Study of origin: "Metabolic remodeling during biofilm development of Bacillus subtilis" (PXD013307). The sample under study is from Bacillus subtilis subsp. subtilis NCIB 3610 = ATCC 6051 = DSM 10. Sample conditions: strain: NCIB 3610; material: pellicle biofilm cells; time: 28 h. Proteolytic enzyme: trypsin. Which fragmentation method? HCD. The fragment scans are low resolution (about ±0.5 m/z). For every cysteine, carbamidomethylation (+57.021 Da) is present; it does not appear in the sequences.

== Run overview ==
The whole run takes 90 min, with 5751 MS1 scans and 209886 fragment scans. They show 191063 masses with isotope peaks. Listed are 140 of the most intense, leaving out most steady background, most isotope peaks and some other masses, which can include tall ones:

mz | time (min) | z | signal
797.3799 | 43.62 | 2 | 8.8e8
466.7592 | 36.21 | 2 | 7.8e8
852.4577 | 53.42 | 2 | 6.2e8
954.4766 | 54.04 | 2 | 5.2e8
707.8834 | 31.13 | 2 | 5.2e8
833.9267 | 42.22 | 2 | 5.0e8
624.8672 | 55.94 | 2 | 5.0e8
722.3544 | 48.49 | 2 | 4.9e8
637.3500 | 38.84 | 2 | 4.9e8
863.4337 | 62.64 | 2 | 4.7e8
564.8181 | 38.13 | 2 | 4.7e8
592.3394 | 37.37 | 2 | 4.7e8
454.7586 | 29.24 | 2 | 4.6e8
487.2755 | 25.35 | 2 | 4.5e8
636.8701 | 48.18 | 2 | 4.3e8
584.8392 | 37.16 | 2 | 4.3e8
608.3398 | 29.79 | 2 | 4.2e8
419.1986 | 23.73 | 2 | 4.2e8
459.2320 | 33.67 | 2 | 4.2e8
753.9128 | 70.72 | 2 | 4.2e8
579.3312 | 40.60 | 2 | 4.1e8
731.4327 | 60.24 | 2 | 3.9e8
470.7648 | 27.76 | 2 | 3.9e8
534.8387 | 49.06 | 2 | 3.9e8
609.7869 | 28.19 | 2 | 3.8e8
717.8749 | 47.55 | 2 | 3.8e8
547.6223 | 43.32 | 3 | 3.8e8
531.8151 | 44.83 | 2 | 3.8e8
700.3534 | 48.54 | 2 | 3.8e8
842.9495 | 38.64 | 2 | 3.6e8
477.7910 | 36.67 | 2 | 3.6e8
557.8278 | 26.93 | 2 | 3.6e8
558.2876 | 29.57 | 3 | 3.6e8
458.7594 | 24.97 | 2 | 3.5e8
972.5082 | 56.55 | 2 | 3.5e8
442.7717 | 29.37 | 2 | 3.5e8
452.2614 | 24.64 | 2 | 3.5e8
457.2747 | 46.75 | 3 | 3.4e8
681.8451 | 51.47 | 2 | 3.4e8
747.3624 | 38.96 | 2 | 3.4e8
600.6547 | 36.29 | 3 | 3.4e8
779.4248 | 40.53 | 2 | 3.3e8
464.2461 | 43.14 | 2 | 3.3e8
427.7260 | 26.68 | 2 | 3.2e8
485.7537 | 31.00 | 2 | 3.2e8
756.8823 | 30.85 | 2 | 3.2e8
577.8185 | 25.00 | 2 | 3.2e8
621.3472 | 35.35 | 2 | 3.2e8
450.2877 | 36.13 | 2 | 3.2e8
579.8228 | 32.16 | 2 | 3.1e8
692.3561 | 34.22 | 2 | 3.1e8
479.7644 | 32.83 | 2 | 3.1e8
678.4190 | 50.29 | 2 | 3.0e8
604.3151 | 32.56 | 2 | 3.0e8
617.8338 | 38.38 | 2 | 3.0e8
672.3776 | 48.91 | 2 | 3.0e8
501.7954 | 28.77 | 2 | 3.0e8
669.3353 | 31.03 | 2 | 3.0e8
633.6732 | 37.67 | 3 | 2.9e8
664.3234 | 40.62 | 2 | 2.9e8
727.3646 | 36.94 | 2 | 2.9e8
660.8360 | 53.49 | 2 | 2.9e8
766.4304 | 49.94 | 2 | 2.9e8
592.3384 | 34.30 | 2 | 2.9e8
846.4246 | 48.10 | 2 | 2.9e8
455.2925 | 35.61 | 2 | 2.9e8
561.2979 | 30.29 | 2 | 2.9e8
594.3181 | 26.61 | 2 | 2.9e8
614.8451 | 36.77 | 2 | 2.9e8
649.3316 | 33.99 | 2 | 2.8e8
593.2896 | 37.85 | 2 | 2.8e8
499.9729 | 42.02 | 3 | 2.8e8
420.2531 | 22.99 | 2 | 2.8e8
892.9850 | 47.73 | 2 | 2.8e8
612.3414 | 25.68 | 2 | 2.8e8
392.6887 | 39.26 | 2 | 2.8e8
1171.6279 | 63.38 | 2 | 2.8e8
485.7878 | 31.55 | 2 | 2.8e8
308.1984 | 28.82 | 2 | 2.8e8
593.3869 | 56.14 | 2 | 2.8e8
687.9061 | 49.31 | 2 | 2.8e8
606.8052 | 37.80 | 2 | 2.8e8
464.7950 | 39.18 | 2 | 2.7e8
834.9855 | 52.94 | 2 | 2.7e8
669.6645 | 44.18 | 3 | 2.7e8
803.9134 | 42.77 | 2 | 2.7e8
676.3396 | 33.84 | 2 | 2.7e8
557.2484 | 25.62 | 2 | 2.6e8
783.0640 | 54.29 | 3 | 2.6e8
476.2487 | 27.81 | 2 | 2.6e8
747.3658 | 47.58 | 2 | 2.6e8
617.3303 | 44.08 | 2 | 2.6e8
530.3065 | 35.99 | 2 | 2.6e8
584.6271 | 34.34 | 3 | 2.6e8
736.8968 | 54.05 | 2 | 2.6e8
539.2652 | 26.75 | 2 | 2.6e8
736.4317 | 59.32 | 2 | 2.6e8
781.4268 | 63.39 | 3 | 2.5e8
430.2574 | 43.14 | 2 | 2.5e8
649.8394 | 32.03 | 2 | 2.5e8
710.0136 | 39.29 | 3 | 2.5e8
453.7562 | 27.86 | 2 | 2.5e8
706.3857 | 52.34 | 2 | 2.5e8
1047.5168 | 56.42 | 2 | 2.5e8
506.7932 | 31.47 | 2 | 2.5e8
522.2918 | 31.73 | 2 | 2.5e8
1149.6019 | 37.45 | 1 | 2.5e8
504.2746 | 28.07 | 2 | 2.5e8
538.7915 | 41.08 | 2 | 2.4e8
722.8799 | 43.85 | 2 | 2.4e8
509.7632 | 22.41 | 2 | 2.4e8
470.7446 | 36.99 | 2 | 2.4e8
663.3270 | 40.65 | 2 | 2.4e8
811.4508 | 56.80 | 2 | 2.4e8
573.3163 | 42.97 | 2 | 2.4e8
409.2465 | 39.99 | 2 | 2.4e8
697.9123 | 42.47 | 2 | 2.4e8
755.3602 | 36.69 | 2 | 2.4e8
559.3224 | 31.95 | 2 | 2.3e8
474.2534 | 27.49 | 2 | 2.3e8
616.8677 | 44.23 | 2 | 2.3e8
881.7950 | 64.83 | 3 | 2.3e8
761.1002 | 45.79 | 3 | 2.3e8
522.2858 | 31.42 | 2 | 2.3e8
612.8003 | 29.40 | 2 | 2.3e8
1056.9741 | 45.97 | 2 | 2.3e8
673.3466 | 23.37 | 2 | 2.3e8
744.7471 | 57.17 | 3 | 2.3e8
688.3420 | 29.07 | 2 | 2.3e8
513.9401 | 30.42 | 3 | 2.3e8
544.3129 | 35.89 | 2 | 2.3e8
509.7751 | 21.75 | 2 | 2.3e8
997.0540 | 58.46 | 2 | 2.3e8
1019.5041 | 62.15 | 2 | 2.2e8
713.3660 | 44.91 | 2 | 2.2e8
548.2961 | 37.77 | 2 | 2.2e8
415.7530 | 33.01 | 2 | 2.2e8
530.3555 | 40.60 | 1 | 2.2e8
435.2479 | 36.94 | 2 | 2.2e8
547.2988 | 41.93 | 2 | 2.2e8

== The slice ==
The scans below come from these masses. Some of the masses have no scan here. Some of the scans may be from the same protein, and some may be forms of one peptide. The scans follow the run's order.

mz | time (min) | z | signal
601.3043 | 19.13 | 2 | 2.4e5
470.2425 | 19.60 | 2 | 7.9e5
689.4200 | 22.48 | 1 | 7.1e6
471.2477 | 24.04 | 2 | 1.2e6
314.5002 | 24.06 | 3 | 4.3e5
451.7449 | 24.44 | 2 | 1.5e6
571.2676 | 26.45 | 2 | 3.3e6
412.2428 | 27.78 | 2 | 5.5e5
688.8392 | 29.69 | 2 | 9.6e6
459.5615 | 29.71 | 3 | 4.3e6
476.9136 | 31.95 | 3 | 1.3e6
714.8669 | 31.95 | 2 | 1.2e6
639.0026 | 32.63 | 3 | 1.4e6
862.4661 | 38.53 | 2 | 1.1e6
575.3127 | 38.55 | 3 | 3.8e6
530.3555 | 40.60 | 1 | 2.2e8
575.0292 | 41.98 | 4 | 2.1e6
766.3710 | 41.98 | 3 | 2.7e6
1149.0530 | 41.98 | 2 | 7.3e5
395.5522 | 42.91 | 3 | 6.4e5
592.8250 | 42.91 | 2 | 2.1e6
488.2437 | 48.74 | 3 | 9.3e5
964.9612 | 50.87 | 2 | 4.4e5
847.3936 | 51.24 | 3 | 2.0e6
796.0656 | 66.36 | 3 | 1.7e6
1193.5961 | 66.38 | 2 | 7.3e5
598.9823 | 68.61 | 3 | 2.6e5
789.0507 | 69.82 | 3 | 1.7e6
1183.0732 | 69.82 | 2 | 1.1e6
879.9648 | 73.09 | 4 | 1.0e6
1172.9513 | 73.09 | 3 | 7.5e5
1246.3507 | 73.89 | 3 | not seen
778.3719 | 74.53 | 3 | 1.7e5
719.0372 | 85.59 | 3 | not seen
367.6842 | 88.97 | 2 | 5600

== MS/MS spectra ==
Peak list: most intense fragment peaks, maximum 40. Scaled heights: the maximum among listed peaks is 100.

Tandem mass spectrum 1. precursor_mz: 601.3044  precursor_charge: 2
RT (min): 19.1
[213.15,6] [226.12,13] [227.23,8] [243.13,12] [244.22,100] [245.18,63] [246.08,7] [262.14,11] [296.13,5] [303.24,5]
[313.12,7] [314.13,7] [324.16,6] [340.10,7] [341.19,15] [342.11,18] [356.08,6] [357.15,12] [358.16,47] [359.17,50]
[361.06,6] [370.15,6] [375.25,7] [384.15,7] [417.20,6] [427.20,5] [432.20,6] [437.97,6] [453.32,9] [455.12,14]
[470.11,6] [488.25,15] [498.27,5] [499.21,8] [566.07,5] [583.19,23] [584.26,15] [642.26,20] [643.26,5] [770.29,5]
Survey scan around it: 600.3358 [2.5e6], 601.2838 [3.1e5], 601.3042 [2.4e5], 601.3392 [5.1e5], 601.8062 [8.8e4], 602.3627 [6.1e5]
Peak labels: 303.24 [y2], 361.06 [b3], 642.26 [y5], 643.26 [y5 isotope]
Assignment: MNDAQPLEKR
Chance of being right: 90%
Other contenders: none found

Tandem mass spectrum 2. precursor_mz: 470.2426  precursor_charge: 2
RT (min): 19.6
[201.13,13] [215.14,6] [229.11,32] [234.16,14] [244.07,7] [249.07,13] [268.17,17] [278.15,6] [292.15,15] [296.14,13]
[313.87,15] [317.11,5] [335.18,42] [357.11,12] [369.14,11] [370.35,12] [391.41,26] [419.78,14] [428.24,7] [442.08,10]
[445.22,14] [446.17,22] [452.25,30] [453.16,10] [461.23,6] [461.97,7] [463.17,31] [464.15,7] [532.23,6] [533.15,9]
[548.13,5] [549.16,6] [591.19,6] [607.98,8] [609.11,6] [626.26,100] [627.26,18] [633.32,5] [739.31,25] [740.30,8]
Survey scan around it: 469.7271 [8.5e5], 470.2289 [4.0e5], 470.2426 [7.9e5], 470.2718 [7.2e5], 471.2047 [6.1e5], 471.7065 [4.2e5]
Peak labels: 201.13 [b2], 234.16 [y2], 296.14 [b3-H2O], 313.87 [y5++], 317.11 [y3-H2O], 335.18 [y3], 370.35 [y6++], 445.22 [y4-H2O], 446.17 [y4-NH3], 461.23 [prec-H2O++], 463.17 [y4], 464.15 [y4 isotope], 626.26 [y5], 627.26 [y5 isotope], 739.31 [y6], 740.30 [y6 isotope]
Assignment: EAIYQTSK
Chance of being right: 99%
Other contenders: none found

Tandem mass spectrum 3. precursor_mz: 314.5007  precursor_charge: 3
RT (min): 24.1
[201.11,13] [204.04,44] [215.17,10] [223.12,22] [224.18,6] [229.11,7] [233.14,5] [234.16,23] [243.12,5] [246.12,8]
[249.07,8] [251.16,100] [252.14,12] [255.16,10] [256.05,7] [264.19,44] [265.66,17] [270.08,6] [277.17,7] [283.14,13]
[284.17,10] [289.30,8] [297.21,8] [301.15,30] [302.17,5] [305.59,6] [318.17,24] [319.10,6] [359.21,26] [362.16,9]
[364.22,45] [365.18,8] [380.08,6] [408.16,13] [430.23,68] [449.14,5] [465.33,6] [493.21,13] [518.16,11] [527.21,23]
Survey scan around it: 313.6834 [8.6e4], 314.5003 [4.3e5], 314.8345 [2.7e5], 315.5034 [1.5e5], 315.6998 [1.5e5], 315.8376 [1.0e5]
Peak labels: 204.04 [y2], 223.12 [a2], 233.14 [b2-H2O], 251.16 [b2], 301.15 [y3-NH3], 318.17 [y3], 364.22 [b3], 365.18 [b3 isotope], 449.14 [y4], 493.21 [b4]
Assignment: LHLEMNGK
Chance of being right: 98%
Other contenders: none found

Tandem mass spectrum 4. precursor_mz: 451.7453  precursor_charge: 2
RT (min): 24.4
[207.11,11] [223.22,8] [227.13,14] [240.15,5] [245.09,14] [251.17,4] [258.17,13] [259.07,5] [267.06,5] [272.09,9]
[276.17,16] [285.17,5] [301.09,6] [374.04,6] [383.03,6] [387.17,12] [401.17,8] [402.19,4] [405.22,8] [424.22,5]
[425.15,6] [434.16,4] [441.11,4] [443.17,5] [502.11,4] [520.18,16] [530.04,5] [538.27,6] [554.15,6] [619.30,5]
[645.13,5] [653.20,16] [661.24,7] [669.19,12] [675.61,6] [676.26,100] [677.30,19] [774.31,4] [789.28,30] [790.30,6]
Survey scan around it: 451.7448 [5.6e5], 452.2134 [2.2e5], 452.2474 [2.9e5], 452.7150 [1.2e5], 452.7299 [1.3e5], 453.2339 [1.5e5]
Peak labels: 227.13 [b2], 258.17 [y2-H2O], 276.17 [y2], 387.17 [y3-H2O], 405.22 [y3], 502.11 [y4-H2O], 520.18 [y4], 619.30 [y5], 676.26 [y6], 677.30 [y6 isotope], 789.28 [y7], 790.30 [y7 isotope]
Assignment: IIGVDEEK
Chance of being right: 99%
Other contenders: none found

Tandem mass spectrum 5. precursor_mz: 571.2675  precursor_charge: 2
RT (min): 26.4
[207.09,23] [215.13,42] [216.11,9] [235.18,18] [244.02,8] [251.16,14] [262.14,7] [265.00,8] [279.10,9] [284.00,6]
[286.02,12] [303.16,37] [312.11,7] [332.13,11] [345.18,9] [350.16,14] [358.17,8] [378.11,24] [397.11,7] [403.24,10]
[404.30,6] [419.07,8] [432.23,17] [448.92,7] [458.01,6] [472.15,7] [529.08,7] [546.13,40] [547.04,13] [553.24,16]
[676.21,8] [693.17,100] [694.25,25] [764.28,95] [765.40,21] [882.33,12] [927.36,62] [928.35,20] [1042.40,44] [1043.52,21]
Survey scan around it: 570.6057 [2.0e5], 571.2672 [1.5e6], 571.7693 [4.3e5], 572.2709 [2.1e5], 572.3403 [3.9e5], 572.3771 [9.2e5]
Peak labels: 215.13 [b2], 286.02 [y2-NH3], 303.16 [y2], 350.16 [a3], 378.11 [b3], 432.23 [y3], 529.08 [y4-NH3], 546.13 [y4], 547.04 [y4 isotope], 676.21 [y5-NH3], 693.17 [y5], 694.25 [y5 isotope], 764.28 [y6], 765.40 [y6 isotope], 927.36 [y7], 928.35 [y7 isotope], 1042.40 [y8], 1043.52 [y8 isotope]
Assignment: VDYAFNEQR
Chance of being right: 99%
Other contenders: none found

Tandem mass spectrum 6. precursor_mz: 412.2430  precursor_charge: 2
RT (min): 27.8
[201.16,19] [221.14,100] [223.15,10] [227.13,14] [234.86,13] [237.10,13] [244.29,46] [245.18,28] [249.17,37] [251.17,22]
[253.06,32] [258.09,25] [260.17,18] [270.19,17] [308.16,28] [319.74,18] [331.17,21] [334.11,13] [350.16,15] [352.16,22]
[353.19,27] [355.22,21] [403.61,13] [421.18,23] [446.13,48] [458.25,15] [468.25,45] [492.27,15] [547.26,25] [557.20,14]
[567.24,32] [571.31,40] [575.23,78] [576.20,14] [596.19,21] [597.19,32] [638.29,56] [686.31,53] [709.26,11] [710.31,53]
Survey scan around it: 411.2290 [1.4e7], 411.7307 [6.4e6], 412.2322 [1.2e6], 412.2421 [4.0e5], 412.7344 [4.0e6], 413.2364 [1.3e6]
Peak labels: -
Assignment: unknown

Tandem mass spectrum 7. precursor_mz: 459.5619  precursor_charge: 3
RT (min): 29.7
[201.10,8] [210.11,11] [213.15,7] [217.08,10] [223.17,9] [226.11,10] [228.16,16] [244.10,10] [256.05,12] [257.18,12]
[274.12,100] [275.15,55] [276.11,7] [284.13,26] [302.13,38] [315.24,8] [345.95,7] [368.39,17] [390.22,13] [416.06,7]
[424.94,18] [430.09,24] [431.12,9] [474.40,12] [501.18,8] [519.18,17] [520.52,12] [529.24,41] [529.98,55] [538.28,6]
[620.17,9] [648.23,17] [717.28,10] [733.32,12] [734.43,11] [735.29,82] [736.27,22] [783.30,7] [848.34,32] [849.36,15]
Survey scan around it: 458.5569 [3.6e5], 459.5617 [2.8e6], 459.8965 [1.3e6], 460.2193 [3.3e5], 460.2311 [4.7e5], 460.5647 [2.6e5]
Peak labels: 274.12 [a2], 275.15 [y2], 302.13 [b2], 368.39 [y6++], 390.22 [y3], 424.94 [y7++], 430.09 [b3], 431.12 [b3 isotope], 474.40 [y8++], 501.18 [y4-H2O or a4], 519.18 [y4], 529.24 [b4], 538.28 [y9++], 648.23 [y5], 717.28 [y6-H2O], 735.29 [y6], 736.27 [y6 isotope], 848.34 [y7], 849.36 [y7 isotope]
Assignment: DWQVISEEDKK
Chance of being right: 99%
Other contenders: none found

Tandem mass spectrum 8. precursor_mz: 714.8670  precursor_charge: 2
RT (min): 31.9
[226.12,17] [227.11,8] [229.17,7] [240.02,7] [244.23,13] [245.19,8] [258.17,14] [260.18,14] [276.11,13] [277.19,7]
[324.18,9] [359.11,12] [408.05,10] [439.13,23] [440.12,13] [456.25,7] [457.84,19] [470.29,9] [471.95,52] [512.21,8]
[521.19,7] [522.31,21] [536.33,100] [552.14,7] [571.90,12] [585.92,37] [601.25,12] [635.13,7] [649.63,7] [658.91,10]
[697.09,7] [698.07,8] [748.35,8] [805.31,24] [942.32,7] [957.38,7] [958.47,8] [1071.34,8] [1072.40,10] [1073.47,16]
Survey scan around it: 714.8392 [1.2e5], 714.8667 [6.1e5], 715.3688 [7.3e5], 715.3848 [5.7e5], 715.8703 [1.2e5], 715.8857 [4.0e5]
Peak labels: 229.17 [b2], 276.11 [y2], 324.18 [y5-H2O++], 439.13 [y3], 470.29 [y7-H2O++], 552.14 [y4], 601.25 [b5], 957.38 [y7], 1072.40 [y8]
Assignment: LDKDEYLIYEK
Chance of being right: 99%
Other contenders: none found

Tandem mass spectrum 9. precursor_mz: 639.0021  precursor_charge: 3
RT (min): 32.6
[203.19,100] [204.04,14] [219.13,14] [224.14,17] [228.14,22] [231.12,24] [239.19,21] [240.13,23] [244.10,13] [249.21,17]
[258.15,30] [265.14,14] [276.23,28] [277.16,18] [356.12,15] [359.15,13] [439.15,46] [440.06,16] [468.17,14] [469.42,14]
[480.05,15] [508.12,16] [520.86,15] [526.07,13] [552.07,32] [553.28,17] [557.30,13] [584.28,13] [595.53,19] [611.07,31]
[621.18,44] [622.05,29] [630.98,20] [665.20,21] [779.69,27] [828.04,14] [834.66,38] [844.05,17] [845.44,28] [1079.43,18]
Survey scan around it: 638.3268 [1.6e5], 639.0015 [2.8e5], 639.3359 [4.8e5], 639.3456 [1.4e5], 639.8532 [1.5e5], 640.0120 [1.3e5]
Relative to scan 8, the neutral mass is about 486.27 Da heavier. Recurring here: that scan's y2, y3 and y4.
Peak labels: 203.19 [a2], 231.12 [b2], 244.10 [b4++], 258.15 [y2-H2O], 276.23 [y2], 359.15 [b3], 439.15 [y3], 440.06 [y3 isotope], 480.05 [b8++], 552.07 [y4], 595.53 [y14+++], 665.20 [y5]
Assignment: MVQKLDKDEYLIYEK
Chance of being right: 99%
Other contenders: none found

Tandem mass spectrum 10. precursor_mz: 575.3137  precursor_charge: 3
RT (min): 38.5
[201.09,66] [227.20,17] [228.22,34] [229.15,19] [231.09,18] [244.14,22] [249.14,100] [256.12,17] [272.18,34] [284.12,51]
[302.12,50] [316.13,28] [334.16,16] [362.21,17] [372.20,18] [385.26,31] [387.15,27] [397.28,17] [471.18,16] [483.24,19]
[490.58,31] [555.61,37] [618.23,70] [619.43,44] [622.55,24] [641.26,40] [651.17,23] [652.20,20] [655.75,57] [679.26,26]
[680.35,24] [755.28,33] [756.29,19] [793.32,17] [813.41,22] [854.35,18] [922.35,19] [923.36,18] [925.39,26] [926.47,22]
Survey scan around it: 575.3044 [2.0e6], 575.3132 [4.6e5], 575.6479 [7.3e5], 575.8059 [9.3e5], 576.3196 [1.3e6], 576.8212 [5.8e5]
Peak labels: 231.09 [y2-NH3], 284.12 [b3-H2O], 302.12 [b3], 387.15 [a4], 555.61 [y11++], 618.23 [y6], 655.75 [y13++], 755.28 [y7], 756.29 [y7 isotope], 813.41 [y16++], 854.35 [y8], 925.39 [y9]
Assignment: VSDIAEALAVHPSSVTK
Chance of being right: 99%
Other contenders: none found

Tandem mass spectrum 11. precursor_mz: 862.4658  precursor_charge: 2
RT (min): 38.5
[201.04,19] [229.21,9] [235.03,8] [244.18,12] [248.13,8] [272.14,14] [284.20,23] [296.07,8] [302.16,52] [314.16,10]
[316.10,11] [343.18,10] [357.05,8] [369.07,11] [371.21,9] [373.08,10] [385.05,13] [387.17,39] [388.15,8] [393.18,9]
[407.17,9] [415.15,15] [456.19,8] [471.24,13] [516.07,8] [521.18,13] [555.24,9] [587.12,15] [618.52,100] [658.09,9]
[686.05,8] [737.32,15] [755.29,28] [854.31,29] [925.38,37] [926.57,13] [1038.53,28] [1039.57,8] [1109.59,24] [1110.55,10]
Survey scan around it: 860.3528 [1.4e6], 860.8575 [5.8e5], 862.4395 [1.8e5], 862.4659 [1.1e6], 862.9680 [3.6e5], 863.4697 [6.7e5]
The same neutral mass as scan 10, in a different charge state and at about the same time. Shared peaks include that scan's b3, y6, y7, y8, y9 and y11++.
Peak labels: 248.13 [y2], 284.20 [b3-H2O], 302.16 [b3], 387.17 [a4], 415.15 [b4], 521.18 [y5], 555.24 [y11++], 587.12 [a6], 618.52 [y6], 686.05 [b7], 737.32 [y7-H2O], 755.29 [y7], 854.31 [y8], 925.38 [y9], 926.57 [y9 isotope], 1038.53 [y10], 1039.57 [y10 isotope], 1109.59 [y11], 1110.55 [y11 isotope]
Assignment: VSDIAEALAVHPSSVTK
Chance of being right: 99%
Other contenders: none found

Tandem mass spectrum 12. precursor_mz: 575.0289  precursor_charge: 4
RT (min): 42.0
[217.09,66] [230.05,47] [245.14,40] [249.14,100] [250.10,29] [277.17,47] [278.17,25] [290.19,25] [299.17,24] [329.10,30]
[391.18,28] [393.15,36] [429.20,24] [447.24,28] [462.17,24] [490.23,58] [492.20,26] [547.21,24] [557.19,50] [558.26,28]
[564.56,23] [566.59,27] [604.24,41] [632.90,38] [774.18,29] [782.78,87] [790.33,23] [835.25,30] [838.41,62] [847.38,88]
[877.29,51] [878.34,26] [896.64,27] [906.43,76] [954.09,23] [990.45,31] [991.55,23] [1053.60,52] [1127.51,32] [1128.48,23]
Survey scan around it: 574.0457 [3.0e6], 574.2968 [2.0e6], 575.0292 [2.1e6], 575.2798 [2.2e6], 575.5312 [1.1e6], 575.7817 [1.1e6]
Peak labels: 249.14 [a2], 277.17 [b2], 290.19 [y2], 391.18 [b3], 490.23 [y4], 604.24 [y5], 632.90 [y10++], 782.78 [y13++], 790.33 [y6], 847.38 [b14++ or y14++], 877.29 [y7], 878.34 [y7 isotope], 896.64 [y15++], 954.09 [y16++], 990.45 [y8], 991.55 [y8 isotope], 1127.51 [y9], 1128.48 [y9 isotope]
Assignment: IYNDVEGIEHHLSWNSIDR
Chance of being right: 99%
Other contenders: none found

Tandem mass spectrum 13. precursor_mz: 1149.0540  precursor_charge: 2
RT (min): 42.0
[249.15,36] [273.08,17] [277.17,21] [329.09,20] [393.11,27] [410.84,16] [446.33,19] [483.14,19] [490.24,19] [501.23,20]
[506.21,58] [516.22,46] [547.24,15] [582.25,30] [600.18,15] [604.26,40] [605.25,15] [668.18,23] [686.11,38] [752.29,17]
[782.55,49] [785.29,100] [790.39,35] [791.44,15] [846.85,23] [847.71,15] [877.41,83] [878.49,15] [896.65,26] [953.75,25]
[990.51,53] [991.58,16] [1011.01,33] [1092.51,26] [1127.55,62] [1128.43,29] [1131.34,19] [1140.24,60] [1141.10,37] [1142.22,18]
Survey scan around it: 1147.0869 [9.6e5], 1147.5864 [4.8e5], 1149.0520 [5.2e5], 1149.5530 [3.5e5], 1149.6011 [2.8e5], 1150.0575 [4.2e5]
The same neutral mass as scan 12, at another charge and at about the same time. Shared peaks include scan 12's y4, y5, y6, y7, y8, y9, y13++ and y15++.
Peak labels: 249.15 [a2], 273.08 [y2-NH3], 277.17 [b2], 490.24 [y4], 506.21 [b4], 604.26 [y5], 605.25 [b5], 782.55 [y13++], 790.39 [y6], 846.85 [y14++], 877.41 [y7], 878.49 [y7 isotope], 896.65 [y15++], 990.51 [y8], 991.58 [y8 isotope], 1011.01 [y17++], 1092.51 [y18++], 1127.55 [y9], 1128.43 [y9 isotope], 1140.24 [prec-H2O++]
Assignment: IYNDVEGIEHHLSWNSIDR
Chance of being right: 99%
Other contenders: none found

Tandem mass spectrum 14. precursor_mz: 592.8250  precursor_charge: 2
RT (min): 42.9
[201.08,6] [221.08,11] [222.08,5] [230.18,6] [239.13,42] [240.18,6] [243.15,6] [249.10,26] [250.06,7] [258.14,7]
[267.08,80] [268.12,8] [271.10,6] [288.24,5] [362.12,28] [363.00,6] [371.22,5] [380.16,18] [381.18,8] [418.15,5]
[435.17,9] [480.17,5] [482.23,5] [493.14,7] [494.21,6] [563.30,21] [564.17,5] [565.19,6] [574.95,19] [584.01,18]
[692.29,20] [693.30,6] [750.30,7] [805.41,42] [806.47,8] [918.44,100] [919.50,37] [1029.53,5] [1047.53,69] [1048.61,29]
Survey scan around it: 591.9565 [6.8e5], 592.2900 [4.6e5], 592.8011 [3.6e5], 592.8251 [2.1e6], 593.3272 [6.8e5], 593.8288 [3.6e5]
Peak labels: 239.13 [a2], 249.10 [b2-H2O], 267.08 [b2], 271.10 [y2-NH3], 288.24 [y2], 362.12 [b3-H2O], 363.00 [b3-H2O isotope], 380.16 [b3], 418.15 [y3-NH3], 435.17 [y3], 493.14 [b4], 563.30 [y4], 564.17 [y4 isotope], 584.01 [prec-H2O++], 692.29 [y5], 693.30 [y5 isotope], 750.30 [b6], 805.41 [y6], 806.47 [y6 isotope], 918.44 [y7], 919.50 [y7 isotope], 1029.53 [y8-H2O], 1047.53 [y8], 1048.61 [y8 isotope]
Assignment: HELLEQFLR
Chance of being right: 99%
Other contenders: none found

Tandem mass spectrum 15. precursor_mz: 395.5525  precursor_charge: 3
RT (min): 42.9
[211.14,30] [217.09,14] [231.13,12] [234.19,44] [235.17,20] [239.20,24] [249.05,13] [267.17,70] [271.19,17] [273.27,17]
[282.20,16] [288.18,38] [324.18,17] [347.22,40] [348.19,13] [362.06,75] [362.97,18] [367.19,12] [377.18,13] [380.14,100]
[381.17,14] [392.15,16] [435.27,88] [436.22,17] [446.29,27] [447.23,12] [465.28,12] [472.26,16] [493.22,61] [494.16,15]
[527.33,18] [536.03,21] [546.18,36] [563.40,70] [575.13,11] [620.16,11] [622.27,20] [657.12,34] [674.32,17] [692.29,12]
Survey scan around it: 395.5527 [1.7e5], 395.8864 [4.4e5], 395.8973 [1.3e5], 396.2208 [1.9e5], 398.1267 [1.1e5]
Same neutral mass as scan 14, at another charge and at about the same time. Recurring here: scan 14's b2, b3, b4, y2, y3, y4 and y5.
Peak labels: 249.05 [b2-H2O], 267.17 [b2], 271.19 [y2-NH3], 282.20 [y4++], 288.18 [y2], 380.14 [b3], 381.17 [b3 isotope], 435.27 [y3], 436.22 [y3 isotope], 493.22 [b4], 494.16 [b4 isotope], 563.40 [y4], 622.27 [b5], 692.29 [y5]
Assignment: HELLEQFLR
Chance of being right: 99%
Other contenders: none found

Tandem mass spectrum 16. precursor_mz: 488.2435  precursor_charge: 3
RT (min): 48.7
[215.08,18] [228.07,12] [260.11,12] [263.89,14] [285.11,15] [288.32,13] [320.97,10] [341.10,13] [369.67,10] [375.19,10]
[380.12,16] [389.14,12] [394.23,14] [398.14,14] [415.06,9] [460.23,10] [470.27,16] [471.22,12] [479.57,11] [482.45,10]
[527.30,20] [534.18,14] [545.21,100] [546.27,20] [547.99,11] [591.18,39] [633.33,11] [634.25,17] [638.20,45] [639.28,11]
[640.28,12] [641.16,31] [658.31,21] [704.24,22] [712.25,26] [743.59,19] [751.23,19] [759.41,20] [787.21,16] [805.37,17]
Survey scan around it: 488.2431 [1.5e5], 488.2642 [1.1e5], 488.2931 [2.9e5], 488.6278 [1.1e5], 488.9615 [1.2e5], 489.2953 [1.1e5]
Peak labels: 260.11 [y2-H2O], 285.11 [b2], 380.12 [b3-H2O], 398.14 [b3], 482.45 [prec-H2O+++], 534.18 [y4-NH3], 638.20 [y5], 639.28 [y5 isotope], 641.16 [b5], 712.25 [b6], 751.23 [y6]
Assignment: HFIQDALSSWMK
Chance of being right: 99%
Other contenders: none found

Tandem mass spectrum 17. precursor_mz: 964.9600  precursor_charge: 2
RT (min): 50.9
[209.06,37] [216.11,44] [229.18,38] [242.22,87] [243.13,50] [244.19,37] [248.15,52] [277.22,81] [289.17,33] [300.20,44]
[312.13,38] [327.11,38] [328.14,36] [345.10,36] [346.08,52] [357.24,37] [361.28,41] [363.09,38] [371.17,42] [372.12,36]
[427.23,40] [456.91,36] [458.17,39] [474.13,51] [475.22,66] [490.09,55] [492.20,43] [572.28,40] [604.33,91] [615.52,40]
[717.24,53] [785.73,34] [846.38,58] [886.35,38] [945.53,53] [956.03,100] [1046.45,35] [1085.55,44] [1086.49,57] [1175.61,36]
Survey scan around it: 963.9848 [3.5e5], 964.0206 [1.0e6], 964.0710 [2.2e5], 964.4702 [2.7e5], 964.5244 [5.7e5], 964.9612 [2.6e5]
Peak labels: 216.11 [b2], 248.15 [y2], 345.10 [b3-H2O], 361.28 [y3], 363.09 [b3], 475.22 [b4-NH3], 492.20 [b4], 604.33 [y5], 846.38 [y7], 945.53 [y8], 956.03 [prec-H2O++], 1046.45 [y9], 1175.61 [y10]
Assignment: QSFEFDETVELNELTK
Chance of being right: 99%
Other contenders: none found

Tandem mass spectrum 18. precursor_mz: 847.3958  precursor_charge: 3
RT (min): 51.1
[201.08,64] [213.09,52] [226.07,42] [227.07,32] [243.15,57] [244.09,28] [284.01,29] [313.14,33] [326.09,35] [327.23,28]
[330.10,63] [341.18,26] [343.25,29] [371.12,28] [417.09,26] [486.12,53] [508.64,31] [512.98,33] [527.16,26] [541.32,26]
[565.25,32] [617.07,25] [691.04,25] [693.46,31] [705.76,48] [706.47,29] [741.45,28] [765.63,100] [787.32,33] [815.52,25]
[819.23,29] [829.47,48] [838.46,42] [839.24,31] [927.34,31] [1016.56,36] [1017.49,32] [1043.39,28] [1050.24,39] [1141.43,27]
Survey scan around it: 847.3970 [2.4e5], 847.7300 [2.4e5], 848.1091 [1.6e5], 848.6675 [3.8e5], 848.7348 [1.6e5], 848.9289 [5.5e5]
Peak labels: 693.46 [y5], 927.34 [y7], 1141.43 [y9]
Assignment: AANQVDDWIEEKVDYAFNEQR
Chance of being right: 60%
Other contenders: none found

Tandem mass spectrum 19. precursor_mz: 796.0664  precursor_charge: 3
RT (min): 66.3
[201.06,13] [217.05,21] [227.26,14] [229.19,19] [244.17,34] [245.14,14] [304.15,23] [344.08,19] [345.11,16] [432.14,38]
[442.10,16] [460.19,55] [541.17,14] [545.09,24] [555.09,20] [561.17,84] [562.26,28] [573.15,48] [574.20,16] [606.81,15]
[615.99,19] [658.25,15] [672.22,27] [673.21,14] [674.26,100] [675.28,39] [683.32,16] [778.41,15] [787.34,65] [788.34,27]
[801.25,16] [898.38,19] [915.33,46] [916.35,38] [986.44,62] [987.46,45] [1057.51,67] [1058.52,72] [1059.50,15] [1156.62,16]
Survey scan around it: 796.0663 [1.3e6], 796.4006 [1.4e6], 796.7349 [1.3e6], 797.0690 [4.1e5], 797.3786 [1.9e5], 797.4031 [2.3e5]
Peak labels: 217.05 [b2], 304.15 [y2], 432.14 [y3], 442.10 [b4-H2O], 460.19 [b4], 555.09 [b5-H2O], 561.17 [y4], 562.26 [y4 isotope], 573.15 [b5], 574.20 [b5 isotope], 606.81 [b11-H2O++], 615.99 [b11++], 672.22 [b6], 673.21 [b6 isotope], 674.26 [y5], 675.28 [y5 isotope], 787.34 [y6], 788.34 [y6 isotope], 801.25 [b7], 915.33 [y7], 986.44 [y8], 987.46 [y8 isotope], 1057.51 [y9], 1156.62 [y10]
Assignment: SEQDIVEDLNSVAAQLIEQER
Chance of being right: 99%
Other contenders: none found

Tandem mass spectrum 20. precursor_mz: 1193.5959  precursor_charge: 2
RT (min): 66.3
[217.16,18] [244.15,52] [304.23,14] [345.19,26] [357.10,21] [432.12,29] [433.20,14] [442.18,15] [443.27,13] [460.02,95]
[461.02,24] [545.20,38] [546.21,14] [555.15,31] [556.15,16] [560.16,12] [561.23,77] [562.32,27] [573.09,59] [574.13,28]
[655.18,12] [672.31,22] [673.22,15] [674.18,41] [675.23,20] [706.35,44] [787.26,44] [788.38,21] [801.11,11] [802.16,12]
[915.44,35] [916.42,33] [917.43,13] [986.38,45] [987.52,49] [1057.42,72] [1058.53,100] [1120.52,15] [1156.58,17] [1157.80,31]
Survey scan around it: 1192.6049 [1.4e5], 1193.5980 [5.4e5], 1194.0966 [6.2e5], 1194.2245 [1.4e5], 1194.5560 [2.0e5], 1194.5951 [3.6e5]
The same neutral mass as scan 19, at another charge and at about the same time. Shared peaks include scan 19's y3, y4, y5, y6, y7, y8, y9 and y10.
Peak labels: 217.16 [b2], 304.23 [y2], 345.19 [b3], 432.12 [y3], 442.18 [b4-H2O], 460.02 [b4], 461.02 [b4 isotope], 545.20 [a5], 555.15 [b5-H2O], 561.23 [y4], 562.32 [y4 isotope], 573.09 [b5], 574.13 [b5 isotope], 655.18 [b6-NH3], 672.31 [b6], 674.18 [y5], 675.23 [y5 isotope], 787.26 [y6], 788.38 [y6 isotope], 801.11 [b7], 915.44 [y7], 986.38 [y8], 1057.42 [y9], 1156.58 [y10]
Assignment: SEQDIVEDLNSVAAQLIEQER
Chance of being right: 99%
Other contenders: none found

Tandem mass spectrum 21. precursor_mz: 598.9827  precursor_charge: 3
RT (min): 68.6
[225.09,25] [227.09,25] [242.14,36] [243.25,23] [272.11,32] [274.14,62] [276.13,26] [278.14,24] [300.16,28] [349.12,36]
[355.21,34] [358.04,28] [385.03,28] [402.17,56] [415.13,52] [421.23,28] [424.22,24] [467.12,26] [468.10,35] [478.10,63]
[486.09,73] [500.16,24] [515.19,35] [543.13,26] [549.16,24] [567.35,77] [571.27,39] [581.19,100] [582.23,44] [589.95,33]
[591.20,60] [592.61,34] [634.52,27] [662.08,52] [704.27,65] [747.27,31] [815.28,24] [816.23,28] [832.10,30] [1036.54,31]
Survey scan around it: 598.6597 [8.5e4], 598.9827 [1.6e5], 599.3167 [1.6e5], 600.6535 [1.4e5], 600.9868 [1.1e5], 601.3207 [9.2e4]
Peak labels: 225.09 [b2-NH3], 242.14 [b2], 278.14 [y2], 349.12 [y3], 385.03 [b3-NH3], 402.17 [b3], 478.10 [y4], 515.19 [b4], 567.35 [y10++], 591.20 [y5], 662.08 [b5], 704.27 [y6], 816.23 [b7], 1036.54 [y9]
Assignment: IQCLFPGFQLLEAMK
Chance of being right: 99%
Other contenders: none found

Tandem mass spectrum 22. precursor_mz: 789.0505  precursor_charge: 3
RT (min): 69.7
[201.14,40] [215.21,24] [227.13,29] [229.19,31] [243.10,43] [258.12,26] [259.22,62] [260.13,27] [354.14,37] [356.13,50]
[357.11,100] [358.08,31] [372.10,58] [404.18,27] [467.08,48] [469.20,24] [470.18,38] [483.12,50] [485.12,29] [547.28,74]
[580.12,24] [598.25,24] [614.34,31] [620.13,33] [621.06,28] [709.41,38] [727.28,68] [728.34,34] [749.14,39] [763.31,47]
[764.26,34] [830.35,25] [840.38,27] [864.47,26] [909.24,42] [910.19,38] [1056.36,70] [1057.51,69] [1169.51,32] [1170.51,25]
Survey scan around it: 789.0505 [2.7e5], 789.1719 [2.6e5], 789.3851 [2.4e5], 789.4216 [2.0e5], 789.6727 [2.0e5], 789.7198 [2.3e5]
Peak labels: 258.12 [y2-H2O], 372.10 [b3], 404.18 [y3], 469.20 [b8++], 485.12 [b4], 580.12 [b5-H2O], 598.25 [b5], 620.13 [y5], 727.28 [b6], 728.34 [b6 isotope], 749.14 [y6], 763.31 [y12++], 840.38 [b7], 864.47 [b14-H2O++], 909.24 [y7], 1056.36 [y8], 1169.51 [y9], 1170.51 [y9 isotope]
Assignment: EEILLEIPMQIFCESEQEK
Chance of being right: 99%
Other contenders: none found

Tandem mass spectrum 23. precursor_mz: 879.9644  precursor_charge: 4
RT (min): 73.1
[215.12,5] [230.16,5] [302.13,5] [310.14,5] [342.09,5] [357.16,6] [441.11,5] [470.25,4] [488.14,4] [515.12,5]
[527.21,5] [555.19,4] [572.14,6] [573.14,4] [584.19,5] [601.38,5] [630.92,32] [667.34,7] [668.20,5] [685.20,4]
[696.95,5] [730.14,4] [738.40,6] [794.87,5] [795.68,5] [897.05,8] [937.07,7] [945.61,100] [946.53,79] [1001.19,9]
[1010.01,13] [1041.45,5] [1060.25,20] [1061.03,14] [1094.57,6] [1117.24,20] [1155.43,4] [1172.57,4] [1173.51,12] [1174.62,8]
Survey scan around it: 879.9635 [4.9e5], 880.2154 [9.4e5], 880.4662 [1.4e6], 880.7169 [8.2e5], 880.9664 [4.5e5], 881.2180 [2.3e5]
Peak labels: 441.11 [b5-H2O], 515.12 [y4], 555.19 [b6-NH3], 572.14 [b6], 630.92 [y17+++], 685.20 [b7], 738.40 [y13++], 794.87 [y14++], 897.05 [y16++], 945.61 [y17++], 1010.01 [y18++], 1041.45 [b10], 1060.25 [y19++], 1155.43 [b11-NH3], 1172.57 [b11], 1173.51 [y21++]
Assignment: GLSSNILNELMILTQPGFLQQYSGGALRPNER
Chance of being right: 90%
Other contenders: none found

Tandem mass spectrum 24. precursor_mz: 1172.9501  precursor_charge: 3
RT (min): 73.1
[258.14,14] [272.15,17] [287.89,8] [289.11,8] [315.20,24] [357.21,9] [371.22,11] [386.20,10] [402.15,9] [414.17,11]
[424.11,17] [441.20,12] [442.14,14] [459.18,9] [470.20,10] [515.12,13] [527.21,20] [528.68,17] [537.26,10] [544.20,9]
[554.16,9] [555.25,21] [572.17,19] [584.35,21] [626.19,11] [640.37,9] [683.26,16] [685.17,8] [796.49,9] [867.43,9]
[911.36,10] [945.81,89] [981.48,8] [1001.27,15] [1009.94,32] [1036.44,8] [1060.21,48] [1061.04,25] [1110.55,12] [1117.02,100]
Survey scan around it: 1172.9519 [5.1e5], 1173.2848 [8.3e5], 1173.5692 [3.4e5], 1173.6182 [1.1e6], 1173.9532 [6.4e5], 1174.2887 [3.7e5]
Same neutral mass as scan 23, in a different charge state and at about the same time. Shared peaks include scan 23's b6, b7, y4, y17++, y18++ and y19++.
Peak labels: 258.14 [b3 or y4++], 441.20 [b5-H2O], 442.14 [b5-NH3], 459.18 [b5], 515.12 [y4], 528.68 [y10++], 544.20 [a6], 554.16 [b6-H2O], 555.25 [b6-NH3], 572.17 [b6], 685.17 [b7], 911.36 [b9-NH3], 945.81 [y17++], 1009.94 [y18++], 1060.21 [y19++], 1117.02 [y20++]
Assignment: GLSSNILNELMILTQPGFLQQYSGGALRPNER
Chance of being right: 90%
Other contenders: none found

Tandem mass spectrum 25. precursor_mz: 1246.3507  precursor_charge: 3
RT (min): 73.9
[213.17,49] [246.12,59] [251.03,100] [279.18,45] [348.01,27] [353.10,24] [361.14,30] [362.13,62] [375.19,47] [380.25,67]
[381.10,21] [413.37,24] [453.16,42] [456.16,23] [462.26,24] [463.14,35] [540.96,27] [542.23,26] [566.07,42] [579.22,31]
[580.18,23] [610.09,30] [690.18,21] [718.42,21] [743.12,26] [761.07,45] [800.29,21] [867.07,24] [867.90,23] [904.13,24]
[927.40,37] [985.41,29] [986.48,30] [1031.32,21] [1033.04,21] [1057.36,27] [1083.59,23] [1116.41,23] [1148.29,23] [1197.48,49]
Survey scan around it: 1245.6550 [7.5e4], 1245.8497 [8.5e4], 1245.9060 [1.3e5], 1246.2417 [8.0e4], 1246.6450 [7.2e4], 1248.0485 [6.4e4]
Peak labels: -
Assignment: no reliable match

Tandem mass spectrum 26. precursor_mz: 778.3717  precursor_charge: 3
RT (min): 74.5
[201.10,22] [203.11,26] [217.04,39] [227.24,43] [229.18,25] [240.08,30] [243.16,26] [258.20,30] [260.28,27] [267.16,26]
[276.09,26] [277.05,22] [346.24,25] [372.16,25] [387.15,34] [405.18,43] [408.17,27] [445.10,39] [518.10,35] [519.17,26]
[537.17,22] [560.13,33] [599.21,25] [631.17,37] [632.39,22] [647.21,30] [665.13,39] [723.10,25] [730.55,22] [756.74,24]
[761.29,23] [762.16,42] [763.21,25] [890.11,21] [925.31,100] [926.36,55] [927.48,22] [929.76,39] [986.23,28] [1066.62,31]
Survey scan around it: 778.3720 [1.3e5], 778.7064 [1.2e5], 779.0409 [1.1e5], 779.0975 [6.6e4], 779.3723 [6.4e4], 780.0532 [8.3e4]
Peak labels: 203.11 [b2 or y3++], 258.20 [y2-H2O], 276.09 [y2], 387.15 [b4], 405.18 [y3], 518.10 [y4 or b5], 631.17 [y5], 647.21 [b6], 762.16 [b7 or y6], 925.31 [y7 or b8]
Assignment: TTPSMEDYIEQIYMLIEEK
Chance of being right: 99%
Other contenders: none found

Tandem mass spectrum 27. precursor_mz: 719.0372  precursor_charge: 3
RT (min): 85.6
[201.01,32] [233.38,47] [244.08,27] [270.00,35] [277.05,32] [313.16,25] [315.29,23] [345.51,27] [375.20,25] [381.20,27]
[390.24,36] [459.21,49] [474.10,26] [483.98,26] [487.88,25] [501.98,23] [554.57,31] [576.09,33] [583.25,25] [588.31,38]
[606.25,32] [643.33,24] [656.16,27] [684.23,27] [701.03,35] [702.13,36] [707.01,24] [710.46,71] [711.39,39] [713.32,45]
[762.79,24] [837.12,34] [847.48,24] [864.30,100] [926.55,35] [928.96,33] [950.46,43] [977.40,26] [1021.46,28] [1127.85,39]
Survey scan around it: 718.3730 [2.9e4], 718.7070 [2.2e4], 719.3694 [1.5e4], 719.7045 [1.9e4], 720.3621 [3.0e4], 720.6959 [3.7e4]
Peak labels: -
Assignment: unassigned

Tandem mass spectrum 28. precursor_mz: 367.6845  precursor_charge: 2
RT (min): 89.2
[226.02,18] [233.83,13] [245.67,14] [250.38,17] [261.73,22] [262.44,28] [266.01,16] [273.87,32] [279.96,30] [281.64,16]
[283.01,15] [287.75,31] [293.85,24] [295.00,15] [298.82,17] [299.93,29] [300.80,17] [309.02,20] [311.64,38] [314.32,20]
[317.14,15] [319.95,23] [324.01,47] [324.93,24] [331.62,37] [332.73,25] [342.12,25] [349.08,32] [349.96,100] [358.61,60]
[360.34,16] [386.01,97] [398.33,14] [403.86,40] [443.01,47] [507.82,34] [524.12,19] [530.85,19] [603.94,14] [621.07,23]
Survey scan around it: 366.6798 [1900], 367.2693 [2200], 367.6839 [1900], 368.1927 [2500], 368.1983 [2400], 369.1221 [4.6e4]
Peak labels: -
Assignment: none found

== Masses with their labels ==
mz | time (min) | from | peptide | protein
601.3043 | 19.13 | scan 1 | MNDAQPLEKR | mcsB
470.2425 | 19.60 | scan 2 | EAIYQTSK | mcsB
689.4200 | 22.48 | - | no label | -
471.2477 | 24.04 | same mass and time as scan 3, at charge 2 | LHLEMNGK | mcsB
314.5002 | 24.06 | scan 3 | LHLEMNGK | mcsB
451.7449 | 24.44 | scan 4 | IIGVDEEK | mntR
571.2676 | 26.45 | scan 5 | VDYAFNEQR | mcsB
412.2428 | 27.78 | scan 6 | no label | -
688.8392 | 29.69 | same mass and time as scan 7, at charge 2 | DWQVISEEDKK | ylbN
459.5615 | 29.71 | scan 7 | DWQVISEEDKK | ylbN
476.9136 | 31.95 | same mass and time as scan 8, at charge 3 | LDKDEYLIYEK | mntR
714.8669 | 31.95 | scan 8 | LDKDEYLIYEK | mntR
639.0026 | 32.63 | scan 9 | MVQKLDKDEYLIYEK | mntR
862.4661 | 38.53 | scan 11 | VSDIAEALAVHPSSVTK | mntR
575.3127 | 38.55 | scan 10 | VSDIAEALAVHPSSVTK | mntR
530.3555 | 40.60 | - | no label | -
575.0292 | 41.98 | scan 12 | IYNDVEGIEHHLSWNSIDR | mntR
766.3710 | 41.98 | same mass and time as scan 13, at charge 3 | IYNDVEGIEHHLSWNSIDR | mntR
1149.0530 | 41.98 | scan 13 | IYNDVEGIEHHLSWNSIDR | mntR
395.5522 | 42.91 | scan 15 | HELLEQFLR | mntR
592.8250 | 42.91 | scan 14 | HELLEQFLR | mntR
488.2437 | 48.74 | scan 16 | HFIQDALSSWMK | mcsB
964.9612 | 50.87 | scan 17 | QSFEFDETVELNELTK | ylbN
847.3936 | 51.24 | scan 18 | AANQVDDWIEEKVDYAFNEQR (uncertain) | mcsB, if the peptide is right
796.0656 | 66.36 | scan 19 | SEQDIVEDLNSVAAQLIEQER | mcsB
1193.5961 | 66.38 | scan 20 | SEQDIVEDLNSVAAQLIEQER | mcsB
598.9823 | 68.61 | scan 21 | IQCLFPGFQLLEAMK | mcsB
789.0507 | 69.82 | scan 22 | EEILLEIPMQIFCESEQEK | ylbN
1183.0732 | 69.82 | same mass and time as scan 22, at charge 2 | EEILLEIPMQIFCESEQEK | ylbN
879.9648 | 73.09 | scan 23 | GLSSNILNELMILTQPGFLQQYSGGALRPNER | mcsB
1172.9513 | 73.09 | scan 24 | GLSSNILNELMILTQPGFLQQYSGGALRPNER | mcsB
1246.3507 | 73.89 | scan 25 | no label | -
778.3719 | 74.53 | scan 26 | TTPSMEDYIEQIYMLIEEK | mntR
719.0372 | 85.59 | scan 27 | no label | -
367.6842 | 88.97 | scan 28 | no label | -

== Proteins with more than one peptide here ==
- Scans 1, 2, 3, 5, 16, 19, 20, 21, 23 and 24: 8 peptides of Protein-arginine kinase (mcsB, P37570). These scans cover residues 5-16, 77-86, 126-140, 153-161, 232-252, 256-263, 306-337 and 349-356 of its 363 residues. Scan 18 may belong here too.
- Scans 4, 8, 9, 10, 11, 12, 13, 14, 15 and 26: 7 peptides of HTH-type transcriptional regulator MntR (mntR, P54512). These scans cover residues 2-20, 25-56 and 77-112 of its 142 residues.
- Scans 7, 17 and 22: 3 peptides of Uncharacterized protein YlbN (ylbN, O34445). These scans cover residues 14-29, 115-133 and 142-152 of its 172 residues.